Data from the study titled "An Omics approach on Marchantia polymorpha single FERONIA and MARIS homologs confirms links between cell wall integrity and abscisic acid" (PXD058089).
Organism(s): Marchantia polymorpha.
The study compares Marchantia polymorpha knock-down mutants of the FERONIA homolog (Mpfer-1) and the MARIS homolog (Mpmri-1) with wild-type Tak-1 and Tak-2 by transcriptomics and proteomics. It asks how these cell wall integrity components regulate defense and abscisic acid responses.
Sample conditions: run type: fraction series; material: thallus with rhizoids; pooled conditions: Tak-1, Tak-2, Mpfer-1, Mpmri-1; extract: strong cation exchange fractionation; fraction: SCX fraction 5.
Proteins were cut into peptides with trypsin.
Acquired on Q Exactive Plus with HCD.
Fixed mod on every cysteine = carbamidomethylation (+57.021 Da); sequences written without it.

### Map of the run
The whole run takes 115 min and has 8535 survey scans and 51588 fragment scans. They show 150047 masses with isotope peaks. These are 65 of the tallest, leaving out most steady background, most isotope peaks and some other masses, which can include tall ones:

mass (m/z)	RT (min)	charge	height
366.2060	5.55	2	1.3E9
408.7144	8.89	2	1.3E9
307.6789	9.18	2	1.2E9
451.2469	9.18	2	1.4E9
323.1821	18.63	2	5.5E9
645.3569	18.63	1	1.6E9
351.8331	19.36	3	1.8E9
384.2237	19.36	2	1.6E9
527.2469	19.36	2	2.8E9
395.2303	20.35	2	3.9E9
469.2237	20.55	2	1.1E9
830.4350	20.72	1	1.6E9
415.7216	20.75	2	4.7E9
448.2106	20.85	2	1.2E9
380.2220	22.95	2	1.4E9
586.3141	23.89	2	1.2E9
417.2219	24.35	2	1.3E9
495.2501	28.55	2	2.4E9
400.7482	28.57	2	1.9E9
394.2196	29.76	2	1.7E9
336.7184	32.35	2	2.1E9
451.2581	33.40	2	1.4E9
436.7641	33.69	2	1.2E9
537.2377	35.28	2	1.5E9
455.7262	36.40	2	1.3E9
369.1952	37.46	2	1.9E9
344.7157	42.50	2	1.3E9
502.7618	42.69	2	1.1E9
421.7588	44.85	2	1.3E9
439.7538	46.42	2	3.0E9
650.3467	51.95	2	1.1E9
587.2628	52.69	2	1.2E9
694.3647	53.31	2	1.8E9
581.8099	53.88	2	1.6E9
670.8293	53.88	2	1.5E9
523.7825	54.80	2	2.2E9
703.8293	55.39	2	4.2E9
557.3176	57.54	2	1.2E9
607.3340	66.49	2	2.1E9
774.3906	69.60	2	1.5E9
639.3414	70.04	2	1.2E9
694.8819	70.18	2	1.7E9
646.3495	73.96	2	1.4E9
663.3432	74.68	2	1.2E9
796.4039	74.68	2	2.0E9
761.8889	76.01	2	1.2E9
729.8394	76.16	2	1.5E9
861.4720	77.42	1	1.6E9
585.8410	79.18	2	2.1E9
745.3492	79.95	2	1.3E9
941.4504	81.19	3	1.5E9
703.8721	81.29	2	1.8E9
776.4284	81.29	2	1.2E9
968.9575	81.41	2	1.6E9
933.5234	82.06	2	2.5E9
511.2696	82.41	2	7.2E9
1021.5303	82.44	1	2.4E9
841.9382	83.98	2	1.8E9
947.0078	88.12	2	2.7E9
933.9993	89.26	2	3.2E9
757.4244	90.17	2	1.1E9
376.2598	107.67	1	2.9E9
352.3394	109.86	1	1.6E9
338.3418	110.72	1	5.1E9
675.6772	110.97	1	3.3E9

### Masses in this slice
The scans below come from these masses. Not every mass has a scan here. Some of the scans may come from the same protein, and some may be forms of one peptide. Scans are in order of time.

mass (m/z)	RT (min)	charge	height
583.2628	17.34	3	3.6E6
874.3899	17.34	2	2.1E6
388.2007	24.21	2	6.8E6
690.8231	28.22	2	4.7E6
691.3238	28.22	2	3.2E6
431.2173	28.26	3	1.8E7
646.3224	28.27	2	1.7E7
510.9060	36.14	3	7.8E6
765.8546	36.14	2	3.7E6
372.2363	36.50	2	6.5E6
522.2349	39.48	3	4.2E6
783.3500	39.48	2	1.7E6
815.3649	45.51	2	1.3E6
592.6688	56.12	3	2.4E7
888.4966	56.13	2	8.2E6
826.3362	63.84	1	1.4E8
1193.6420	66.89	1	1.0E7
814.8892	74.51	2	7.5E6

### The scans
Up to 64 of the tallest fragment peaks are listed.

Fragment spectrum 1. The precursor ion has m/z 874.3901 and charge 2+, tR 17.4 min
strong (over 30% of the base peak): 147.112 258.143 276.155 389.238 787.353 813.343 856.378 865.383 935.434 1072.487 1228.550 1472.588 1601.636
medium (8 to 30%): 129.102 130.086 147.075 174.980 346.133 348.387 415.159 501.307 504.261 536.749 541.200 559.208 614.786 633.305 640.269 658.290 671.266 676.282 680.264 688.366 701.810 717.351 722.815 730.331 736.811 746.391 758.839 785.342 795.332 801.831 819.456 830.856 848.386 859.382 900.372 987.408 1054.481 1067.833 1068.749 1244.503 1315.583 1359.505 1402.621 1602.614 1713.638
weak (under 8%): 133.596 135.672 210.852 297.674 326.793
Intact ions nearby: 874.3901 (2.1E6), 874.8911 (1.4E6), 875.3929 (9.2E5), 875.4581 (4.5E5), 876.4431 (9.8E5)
Best candidate: SSGGGSSGVHSSQEDLEK
Estimated probability: 0.99
Peak labels: y(1)-18 129.102, y(1)-17 130.086, a(2) 147.075, y(1) 147.112, y(2)-18 258.143, y(2) 276.155, b(5) 346.133, y(3) 389.238, b(6)-18 415.159, y(4) 504.261, y(9)^2+ 536.749, b(8)-18 559.208, y(11)^2+ 614.786, y(5) 633.305, b(15)-18^2+ 671.266, b(9) 676.282, b(15)^2+ 680.264, y(13)^2+ 701.810, y(14)^2+ 730.331, b(16)^2+ 736.811, y(15)^2+ 758.839, y(16)^2+ 787.353, b(10)-18 795.332, b(10) 813.343, y(17)^2+ 830.856, y(7) 848.386, prec-18^2+ 865.383, b(11) 900.372, y(8) 935.434, b(12) 987.408, y(9)-18 1054.481, y(9) 1072.487, y(11) 1228.550, b(14) 1244.503, y(12) 1315.583, b(15) 1359.505, y(13) 1402.621, b(16) 1472.588, b(17) 1601.636

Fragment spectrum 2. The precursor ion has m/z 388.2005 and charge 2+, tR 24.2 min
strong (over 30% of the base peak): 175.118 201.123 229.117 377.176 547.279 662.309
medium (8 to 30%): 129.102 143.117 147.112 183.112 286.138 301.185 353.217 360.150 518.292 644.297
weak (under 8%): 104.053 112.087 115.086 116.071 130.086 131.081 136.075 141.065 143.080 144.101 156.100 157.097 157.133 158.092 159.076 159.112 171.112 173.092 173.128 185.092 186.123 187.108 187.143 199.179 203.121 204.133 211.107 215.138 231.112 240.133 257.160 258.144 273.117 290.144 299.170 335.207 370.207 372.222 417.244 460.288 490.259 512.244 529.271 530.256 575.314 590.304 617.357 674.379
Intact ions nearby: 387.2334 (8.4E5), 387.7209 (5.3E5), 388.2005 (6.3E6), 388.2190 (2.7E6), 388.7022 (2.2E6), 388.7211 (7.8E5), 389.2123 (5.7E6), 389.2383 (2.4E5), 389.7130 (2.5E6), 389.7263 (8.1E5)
Best candidate: LDGISDR
Estimated probability: 0.80
Could also be: LDGLSDR [0.20]
The I/L forms fit the peaks equally well.
Peak labels (best match): immonium R-17 112.087, int GI-28 143.117, y(1)-17 158.092, int GI 171.112, y(1) 175.118, a(2) 201.123, b(2)-18 211.107, b(2) 229.117, a(3) 258.144, y(2)-17 273.117, b(3) 286.138, y(2) 290.144, y(3)-17 360.150, y(3) 377.176, y(4) 490.259, y(5)-18 529.271, y(5)-17 530.256, y(5) 547.279, y(6)-18 644.297, y(6) 662.309

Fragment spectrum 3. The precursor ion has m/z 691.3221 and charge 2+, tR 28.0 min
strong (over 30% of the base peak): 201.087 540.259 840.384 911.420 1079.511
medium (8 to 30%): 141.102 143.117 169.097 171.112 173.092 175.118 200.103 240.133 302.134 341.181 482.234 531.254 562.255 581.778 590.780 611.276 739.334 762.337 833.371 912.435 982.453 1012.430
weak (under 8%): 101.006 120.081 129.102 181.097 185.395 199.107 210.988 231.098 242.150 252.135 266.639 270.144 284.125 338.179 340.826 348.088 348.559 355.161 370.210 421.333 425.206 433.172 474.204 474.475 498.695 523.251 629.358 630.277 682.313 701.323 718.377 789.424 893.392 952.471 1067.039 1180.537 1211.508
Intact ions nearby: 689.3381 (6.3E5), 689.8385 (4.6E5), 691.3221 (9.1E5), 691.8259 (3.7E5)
Best candidate: AETPAATQEGSYR picked at isotope +1
Estimated probability: 0.99
Peak labels: int PA-28 141.102, int PA 169.097, int TP-28 171.112, a(2) 173.092, y(1) 175.118, int TP-18 181.097, int TP 199.107, b(2) 201.087, int ET 231.098, int PAA 240.133, int TPA-18 252.135, int TPA 270.144, b(3)-18 284.125, b(3) 302.134, y(2) 338.179, int TPAA 341.181, y(3) 425.206, y(4) 482.234, b(6)-18 523.251, y(10)-18^2+ 531.254, y(10)^2+ 540.259, y(11)-18^2+ 581.778, y(11)^2+ 590.780, y(5) 611.276, prec-17^2+ 682.313, y(6) 739.334, y(7) 840.384, y(8) 911.420, y(9) 982.453, y(10) 1079.511

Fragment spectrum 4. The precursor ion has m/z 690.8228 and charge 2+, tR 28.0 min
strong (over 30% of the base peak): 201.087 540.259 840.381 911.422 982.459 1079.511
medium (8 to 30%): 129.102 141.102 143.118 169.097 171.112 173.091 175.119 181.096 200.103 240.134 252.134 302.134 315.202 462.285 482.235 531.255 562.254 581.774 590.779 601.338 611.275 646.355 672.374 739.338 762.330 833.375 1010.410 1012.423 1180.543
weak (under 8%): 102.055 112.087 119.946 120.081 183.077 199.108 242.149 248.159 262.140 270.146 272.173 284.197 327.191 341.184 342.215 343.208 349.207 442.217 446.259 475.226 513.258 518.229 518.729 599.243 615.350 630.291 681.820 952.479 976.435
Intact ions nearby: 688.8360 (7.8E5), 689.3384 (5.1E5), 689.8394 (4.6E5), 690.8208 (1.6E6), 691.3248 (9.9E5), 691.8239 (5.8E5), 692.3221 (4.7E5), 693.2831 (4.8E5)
Best candidate: AETPAATQEGSYR
Estimated probability: 0.99
Peak labels: immonium E 102.055, immonium R-17 112.087, int PA-28 141.102, int PA 169.097, int TP-28 171.112, a(2) 173.091, y(1) 175.119, int TP-18 181.096, b(2)-18 183.077, int TP 199.108, b(2) 201.087, int PAA 240.134, int TPA-18 252.134, int TPA 270.146, b(3) 302.134, int TPAA 341.184, y(4) 482.235, y(10)-18^2+ 531.255, y(10)^2+ 540.259, y(11)-18^2+ 581.774, y(11)^2+ 590.779, y(5) 611.275, prec-18^2+ 681.820, y(6) 739.338, y(7) 840.381, y(8) 911.422, y(9) 982.459, y(10) 1079.511

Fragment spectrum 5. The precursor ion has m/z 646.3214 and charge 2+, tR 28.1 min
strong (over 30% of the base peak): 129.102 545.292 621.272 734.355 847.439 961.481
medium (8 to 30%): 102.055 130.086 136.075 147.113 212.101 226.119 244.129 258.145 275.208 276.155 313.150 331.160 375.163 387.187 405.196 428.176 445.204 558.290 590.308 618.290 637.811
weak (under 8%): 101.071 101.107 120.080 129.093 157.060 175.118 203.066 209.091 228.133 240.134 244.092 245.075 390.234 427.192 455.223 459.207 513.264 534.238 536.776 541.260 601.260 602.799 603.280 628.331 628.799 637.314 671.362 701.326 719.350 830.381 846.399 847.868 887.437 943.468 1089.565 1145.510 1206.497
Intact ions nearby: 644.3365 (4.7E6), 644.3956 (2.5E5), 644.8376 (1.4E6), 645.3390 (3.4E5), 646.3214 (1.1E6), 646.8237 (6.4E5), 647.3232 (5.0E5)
Best candidate: SDKNILSEEEK
Estimated probability: 0.99
Peak labels: immonium K 101.107, immonium E 102.055, y(1)-18 129.102, y(1)-17 130.086, y(1) 147.113, b(2) 203.066, int NI 228.133, int DK 244.129, y(2)-18 258.145, y(2) 276.155, b(3)-18 313.150, b(3) 331.160, y(3)-18 387.187, y(3) 405.196, b(4)-18 427.192, b(4)-17 428.176, b(4) 445.204, int LSEE 459.207, y(4) 534.238, y(9)-17^2+ 536.776, b(5)-17 541.260, y(9)^2+ 545.292, b(5) 558.290, y(10)^2+ 602.799, y(5) 621.272, prec-18^2+ 637.314, prec-17^2+ 637.811, b(6) 671.362, y(6) 734.355, y(7) 847.439, b(8) 887.437, y(8)-18 943.468, y(8) 961.481, y(9) 1089.565, b(10) 1145.510

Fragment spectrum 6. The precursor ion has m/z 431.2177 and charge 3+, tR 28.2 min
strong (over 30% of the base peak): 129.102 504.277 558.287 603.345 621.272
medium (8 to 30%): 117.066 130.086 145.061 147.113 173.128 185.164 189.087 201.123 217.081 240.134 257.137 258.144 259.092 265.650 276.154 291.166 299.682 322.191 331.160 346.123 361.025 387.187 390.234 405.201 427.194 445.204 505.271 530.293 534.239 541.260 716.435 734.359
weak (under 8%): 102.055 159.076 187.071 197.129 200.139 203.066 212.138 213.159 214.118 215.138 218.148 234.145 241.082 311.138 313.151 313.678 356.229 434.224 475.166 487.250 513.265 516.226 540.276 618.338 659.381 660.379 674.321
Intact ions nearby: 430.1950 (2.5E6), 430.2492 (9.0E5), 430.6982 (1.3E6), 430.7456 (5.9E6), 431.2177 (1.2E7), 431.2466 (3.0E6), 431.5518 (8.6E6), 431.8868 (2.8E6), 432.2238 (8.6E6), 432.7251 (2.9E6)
The same neutral mass as scan 5, at another charge and at about the same time. Recurring here: that scan's b(4), b(5), y(1), y(2), y(3), y(4), y(5) and y(6).
Best candidate: SDKNILSEEEK
Estimated probability: 0.99
Peak labels: immonium E 102.055, y(1)-18 129.102, y(1)-17 130.086, y(1) 147.113, int LS-28 173.128, int SE-28 189.087, int LS 201.123, b(2) 203.066, int SE 217.081, int EE-18 241.082, y(2)-18 258.144, int EE 259.092, y(2) 276.154, y(5)^2+ 311.138, b(3)-18 313.151, b(3) 331.160, int SEE 346.123, int KNI 356.229, y(3)-18 387.187, y(3) 405.201, b(4)-18 427.194, b(4) 445.204, int SEEE 475.166, y(4)-18 516.226, a(5) 530.293, y(4) 534.239, b(5)-18 540.276, b(5)-17 541.260, b(5) 558.287, y(5) 621.272, y(6) 734.359

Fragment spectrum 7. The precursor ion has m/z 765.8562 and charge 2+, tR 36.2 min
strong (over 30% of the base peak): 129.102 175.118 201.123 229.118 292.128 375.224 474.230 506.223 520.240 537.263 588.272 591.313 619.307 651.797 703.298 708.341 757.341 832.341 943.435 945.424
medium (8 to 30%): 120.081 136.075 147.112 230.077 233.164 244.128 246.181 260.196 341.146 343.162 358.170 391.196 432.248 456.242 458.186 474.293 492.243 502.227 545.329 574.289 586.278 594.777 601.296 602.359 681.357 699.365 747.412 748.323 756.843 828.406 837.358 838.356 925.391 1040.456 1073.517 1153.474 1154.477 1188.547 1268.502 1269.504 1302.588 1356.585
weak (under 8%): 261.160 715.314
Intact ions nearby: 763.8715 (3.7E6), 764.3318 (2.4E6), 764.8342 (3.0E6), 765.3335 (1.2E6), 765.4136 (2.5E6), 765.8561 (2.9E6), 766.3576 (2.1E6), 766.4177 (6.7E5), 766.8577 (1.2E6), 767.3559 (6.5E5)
Best candidate: DINDKLEDNPSDR
Estimated probability: 0.99
Peak labels: y(1) 175.118, a(2) 201.123, b(2) 229.118, int ND 230.077, int DK 244.128, b(3) 343.162, int NDK 358.170, b(4) 458.186, y(4) 474.230, b(9)-18^2+ 520.240, y(9)^2+ 537.263, b(5) 586.278, y(5) 588.272, y(10)^2+ 594.777, y(11)^2+ 651.797, b(6)-18 681.357, b(6) 699.365, y(6) 703.298, y(12)^2+ 708.341, prec-18^2+ 756.843, prec-17^2+ 757.341, b(7) 828.406, y(7) 832.341, b(8) 943.435, y(8) 945.424, b(9)-17 1040.456, y(9) 1073.517, y(10) 1188.547, y(11) 1302.588, b(12) 1356.585

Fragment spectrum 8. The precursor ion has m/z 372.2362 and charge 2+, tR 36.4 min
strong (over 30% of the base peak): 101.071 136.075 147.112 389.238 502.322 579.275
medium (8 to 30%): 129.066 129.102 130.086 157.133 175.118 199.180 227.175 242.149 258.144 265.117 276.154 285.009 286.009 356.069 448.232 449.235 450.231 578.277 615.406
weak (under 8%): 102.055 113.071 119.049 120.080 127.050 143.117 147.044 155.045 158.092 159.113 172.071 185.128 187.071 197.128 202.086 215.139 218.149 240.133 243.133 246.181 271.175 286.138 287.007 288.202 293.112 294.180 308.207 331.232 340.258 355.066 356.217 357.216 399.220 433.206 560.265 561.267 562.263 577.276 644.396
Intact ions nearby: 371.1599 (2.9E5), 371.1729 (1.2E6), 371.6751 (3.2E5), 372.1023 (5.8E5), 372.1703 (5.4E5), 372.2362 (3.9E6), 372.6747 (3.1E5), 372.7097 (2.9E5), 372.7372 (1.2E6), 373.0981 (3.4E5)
Best candidate: GAILIEK
Estimated probability: 0.80
Peak labels: a(2) 101.071, immonium E 102.055, b(2) 129.066, y(1)-18 129.102, y(1)-17 130.086, y(1) 147.112, b(3) 242.149, y(2)-18 258.144, y(2) 276.154, y(5)^2+ 308.207, int ILI 340.258, int LIE 356.217, y(3) 389.238, y(4) 502.322, y(5) 615.406

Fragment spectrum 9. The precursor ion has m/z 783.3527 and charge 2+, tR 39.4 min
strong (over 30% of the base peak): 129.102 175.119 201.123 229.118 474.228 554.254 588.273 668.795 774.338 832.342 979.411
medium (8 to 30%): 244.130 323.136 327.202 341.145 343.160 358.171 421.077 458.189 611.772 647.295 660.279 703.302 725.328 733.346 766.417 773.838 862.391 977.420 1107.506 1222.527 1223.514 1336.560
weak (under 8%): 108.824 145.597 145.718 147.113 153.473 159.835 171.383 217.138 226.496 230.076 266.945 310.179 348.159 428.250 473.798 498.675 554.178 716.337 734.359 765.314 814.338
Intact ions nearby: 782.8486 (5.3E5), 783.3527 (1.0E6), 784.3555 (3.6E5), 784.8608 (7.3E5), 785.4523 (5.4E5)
Best candidate: DINDKFEDNPSDR picked at isotope +1
Estimated probability: 0.99
Peak labels: y(1) 175.119, a(2) 201.123, b(2) 229.118, int ND 230.076, int DK 244.130, b(3) 343.160, b(6)-18^2+ 358.171, b(4) 458.189, y(4) 474.228, y(9)^2+ 554.254, y(5) 588.273, y(10)^2+ 611.772, y(11)-17^2+ 660.279, y(11)^2+ 668.795, y(6) 703.302, b(6)-17 716.337, y(12)^2+ 725.328, b(6) 733.346, prec-18^2+ 773.838, prec-17^2+ 774.338, y(7)-18 814.338, y(7) 832.342, b(7) 862.391, b(8) 977.420, y(8) 979.411, y(9) 1107.506, y(10) 1222.527, y(11) 1336.560

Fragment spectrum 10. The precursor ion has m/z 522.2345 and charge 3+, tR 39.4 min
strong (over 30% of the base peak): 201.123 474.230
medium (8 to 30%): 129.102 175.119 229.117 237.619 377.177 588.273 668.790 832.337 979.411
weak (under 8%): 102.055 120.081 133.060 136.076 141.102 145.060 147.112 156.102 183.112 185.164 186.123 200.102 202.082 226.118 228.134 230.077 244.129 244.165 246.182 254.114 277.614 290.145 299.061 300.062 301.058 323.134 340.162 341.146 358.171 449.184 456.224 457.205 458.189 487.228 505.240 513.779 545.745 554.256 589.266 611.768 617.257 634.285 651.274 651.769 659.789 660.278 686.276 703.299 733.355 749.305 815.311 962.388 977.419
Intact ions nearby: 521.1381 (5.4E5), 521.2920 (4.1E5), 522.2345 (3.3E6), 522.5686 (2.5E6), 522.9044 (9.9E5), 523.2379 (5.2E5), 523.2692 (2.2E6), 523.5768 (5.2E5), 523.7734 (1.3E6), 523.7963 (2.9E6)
Best candidate: DINDKFEDNPSDR
Estimated probability: 0.99
Peak labels: immonium E 102.055, immonium F 120.081, y(1) 175.119, a(2) 201.123, int ND-28 202.082, int IN 228.134, b(2) 229.117, int ND 230.077, y(4)^2+ 237.619, int DK 244.129, y(2) 290.145, b(6)-18^2+ 358.171, y(3) 377.177, y(4)-18 456.224, y(4)-17 457.205, b(4) 458.189, y(4) 474.230, int NDKF 505.240, y(9)-17^2+ 545.745, y(9)^2+ 554.256, y(5) 588.273, y(10)^2+ 611.768, y(11)-18^2+ 659.789, y(11)-17^2+ 660.278, y(11)^2+ 668.790, y(6)-17 686.276, y(6) 703.299, b(6) 733.355, y(7)-17 815.311, y(7) 832.337, y(8)-17 962.388, b(8) 977.419, y(8) 979.411

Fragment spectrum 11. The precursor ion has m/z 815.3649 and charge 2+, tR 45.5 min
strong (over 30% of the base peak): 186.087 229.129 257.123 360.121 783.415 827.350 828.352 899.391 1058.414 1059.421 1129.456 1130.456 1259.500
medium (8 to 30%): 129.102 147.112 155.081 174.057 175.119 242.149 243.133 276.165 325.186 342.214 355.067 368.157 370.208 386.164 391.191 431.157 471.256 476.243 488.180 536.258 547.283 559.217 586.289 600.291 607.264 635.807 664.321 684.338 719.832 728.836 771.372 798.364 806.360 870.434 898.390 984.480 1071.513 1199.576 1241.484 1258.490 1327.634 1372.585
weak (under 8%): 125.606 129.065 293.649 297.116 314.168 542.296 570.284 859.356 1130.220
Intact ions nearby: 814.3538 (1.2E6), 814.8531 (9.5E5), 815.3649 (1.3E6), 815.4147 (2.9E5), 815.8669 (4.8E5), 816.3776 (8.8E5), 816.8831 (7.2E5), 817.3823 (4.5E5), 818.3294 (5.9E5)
Best candidate: (ac)-MEGAGASNVSHAAETR
Estimated probability: 0.99
Peak labels: b(1) 174.057, y(1) 175.119, int GAG 186.087, int GAGA 257.123, y(2) 276.165, b(3) 360.121, b(4) 431.157, y(4) 476.243, b(5) 488.180, y(10)^2+ 536.258, y(5) 547.283, b(6) 559.217, y(12)^2+ 600.291, y(13)^2+ 635.807, y(14)^2+ 664.321, y(6) 684.338, y(15)-18^2+ 719.832, y(15)^2+ 728.836, y(7) 771.372, prec-18^2+ 806.360, b(9) 859.356, y(8) 870.434, y(9) 984.480, y(10) 1071.513, y(12) 1199.576, y(14) 1327.634

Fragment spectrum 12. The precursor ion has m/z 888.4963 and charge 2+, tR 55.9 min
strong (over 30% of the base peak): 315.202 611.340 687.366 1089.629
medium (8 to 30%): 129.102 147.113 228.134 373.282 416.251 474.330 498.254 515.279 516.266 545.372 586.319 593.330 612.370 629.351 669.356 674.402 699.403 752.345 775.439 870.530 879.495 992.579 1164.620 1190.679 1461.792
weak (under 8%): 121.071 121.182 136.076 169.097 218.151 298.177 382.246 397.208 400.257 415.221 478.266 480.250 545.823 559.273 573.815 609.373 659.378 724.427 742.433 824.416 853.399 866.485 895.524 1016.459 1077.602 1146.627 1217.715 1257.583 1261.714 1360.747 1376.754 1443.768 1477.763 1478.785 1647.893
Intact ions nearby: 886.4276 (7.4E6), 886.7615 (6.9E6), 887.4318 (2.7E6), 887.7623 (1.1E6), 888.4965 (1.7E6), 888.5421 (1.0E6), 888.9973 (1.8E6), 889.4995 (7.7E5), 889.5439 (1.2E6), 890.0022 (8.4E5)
Best candidate: KGLTDATPPPVSPVTPAK
Estimated probability: 0.99
Peak labels: y(1)-18 129.102, y(1) 147.113, b(2)-17 169.097, y(2) 218.151, y(3)-17 298.177, y(3) 315.202, b(4)-18 382.246, b(4) 400.257, y(4) 416.251, int PPPVS 478.266, b(5)-17 498.254, b(5) 515.279, b(12)-18^2+ 573.815, b(6) 586.319, y(6) 612.370, b(7)-18 669.356, b(7) 687.366, y(7) 699.403, prec-18^2+ 879.495, y(9) 895.524, y(10) 992.579, b(11) 1077.602, y(11) 1089.629, b(12) 1164.620, y(12) 1190.679, y(13) 1261.714, b(14) 1360.747, b(15) 1461.792, y(17) 1647.893

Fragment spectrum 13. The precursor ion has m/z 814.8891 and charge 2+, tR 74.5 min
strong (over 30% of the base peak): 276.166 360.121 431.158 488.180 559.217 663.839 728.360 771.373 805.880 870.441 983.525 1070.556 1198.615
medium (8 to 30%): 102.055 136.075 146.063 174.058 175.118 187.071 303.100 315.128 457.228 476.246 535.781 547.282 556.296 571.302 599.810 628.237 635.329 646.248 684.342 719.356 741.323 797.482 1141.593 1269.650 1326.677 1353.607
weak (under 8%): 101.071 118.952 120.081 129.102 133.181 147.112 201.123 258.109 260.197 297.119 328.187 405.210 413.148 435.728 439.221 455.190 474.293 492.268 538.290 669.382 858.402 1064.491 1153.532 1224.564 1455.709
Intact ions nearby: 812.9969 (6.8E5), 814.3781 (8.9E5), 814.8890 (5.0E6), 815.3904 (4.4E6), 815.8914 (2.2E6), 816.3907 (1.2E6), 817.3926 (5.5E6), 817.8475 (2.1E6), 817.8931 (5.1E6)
Best candidate: (ac)-MEGAGASIVSHAAETR
Estimated probability: 0.99
Peak labels: immonium E 102.055, a(1) 146.063, b(1) 174.058, y(1) 175.118, int EG 187.071, int SI 201.123, int EGA 258.109, y(2) 276.166, b(2) 303.100, int EGAG 315.128, b(3) 360.121, y(3) 405.210, b(4)-18 413.148, b(4) 431.158, y(8)^2+ 435.728, y(4) 476.246, b(5) 488.180, y(9)^2+ 492.268, y(10)^2+ 535.781, y(5) 547.282, b(6) 559.217, y(11)^2+ 571.302, y(12)^2+ 599.810, b(7)-18 628.237, y(13)^2+ 635.329, b(7) 646.248, y(14)^2+ 663.839, y(6) 684.342, y(15)-18^2+ 719.356, y(15)^2+ 728.360, b(8)-18 741.323, y(7) 771.373, prec-18^2+ 805.880, b(9) 858.402, y(8) 870.441, y(9) 983.525, y(10) 1070.556, y(11) 1141.593, b(12) 1153.532, y(12) 1198.615, b(13) 1224.564, y(13) 1269.650, y(14) 1326.677, b(14) 1353.607, y(15) 1455.709

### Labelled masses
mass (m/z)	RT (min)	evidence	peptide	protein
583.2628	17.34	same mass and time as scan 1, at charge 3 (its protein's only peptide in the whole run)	SSGGGSSGVHSSQEDLEK	Uncharacterized protein (A0A176WJM2) (rests on one peptide)
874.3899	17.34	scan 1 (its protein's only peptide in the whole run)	SSGGGSSGVHSSQEDLEK	Uncharacterized protein (A0A176WJM2) (rests on one peptide)
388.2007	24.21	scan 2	LDGISDR (I or L uncertain)	a variant or close relative of C-terminal of Roc (COR) domain-containing protein (A0AAF6B9F7)
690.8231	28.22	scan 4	AETPAATQEGSYR	Uncharacterized protein (A0A176W0B5)
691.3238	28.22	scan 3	AETPAATQEGSYR picked at isotope +1	Uncharacterized protein (A0A176W0B5)
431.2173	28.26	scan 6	SDKNILSEEEK	Uncharacterized protein (A0A176W0B5)
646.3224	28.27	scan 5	SDKNILSEEEK	Uncharacterized protein (A0A176W0B5)
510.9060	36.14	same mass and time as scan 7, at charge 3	DINDKLEDNPSDR	a variant or close relative of C-terminal of Roc (COR) domain-containing protein (A0AAF6B9F7)
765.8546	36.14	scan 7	DINDKLEDNPSDR	a variant or close relative of C-terminal of Roc (COR) domain-containing protein (A0AAF6B9F7)
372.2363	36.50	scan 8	GAILIEK (uncertain)	a variant or close relative of C-terminal of Roc (COR) domain-containing protein (A0AAF6B9F7), if the peptide is right
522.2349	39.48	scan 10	DINDKFEDNPSDR	a variant or close relative of C-terminal of Roc (COR) domain-containing protein (A0AAF6B9F7)
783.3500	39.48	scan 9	DINDKFEDNPSDR picked at isotope +1	a variant or close relative of C-terminal of Roc (COR) domain-containing protein (A0AAF6B9F7)
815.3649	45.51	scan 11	(ac)-MEGAGASNVSHAAETR	a variant or close relative of C-terminal of Roc (COR) domain-containing protein (A0AAF6B9F7)
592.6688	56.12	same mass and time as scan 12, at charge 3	KGLTDATPPPVSPVTPAK	Uncharacterized protein (A0A176W0B5)
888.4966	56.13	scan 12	KGLTDATPPPVSPVTPAK	Uncharacterized protein (A0A176W0B5)
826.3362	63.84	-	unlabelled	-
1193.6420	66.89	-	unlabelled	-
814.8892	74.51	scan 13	(ac)-MEGAGASIVSHAAETR	a variant or close relative of C-terminal of Roc (COR) domain-containing protein (A0AAF6B9F7)

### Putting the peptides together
- Scans 2, 7, 9, 10, 11 and 13: 5 peptides of C-terminal of Roc (COR) domain-containing protein (Mp_4g13180, A0AAF6B9F7) or of its close relatives. Scan 8 may belong here too.
- Scans 3, 4, 5, 6 and 12: 3 peptides of Uncharacterized protein (AXG93_949s1020, A0A176W0B5). These scans cover residues 30-40 and 98-128 of its 157 residues.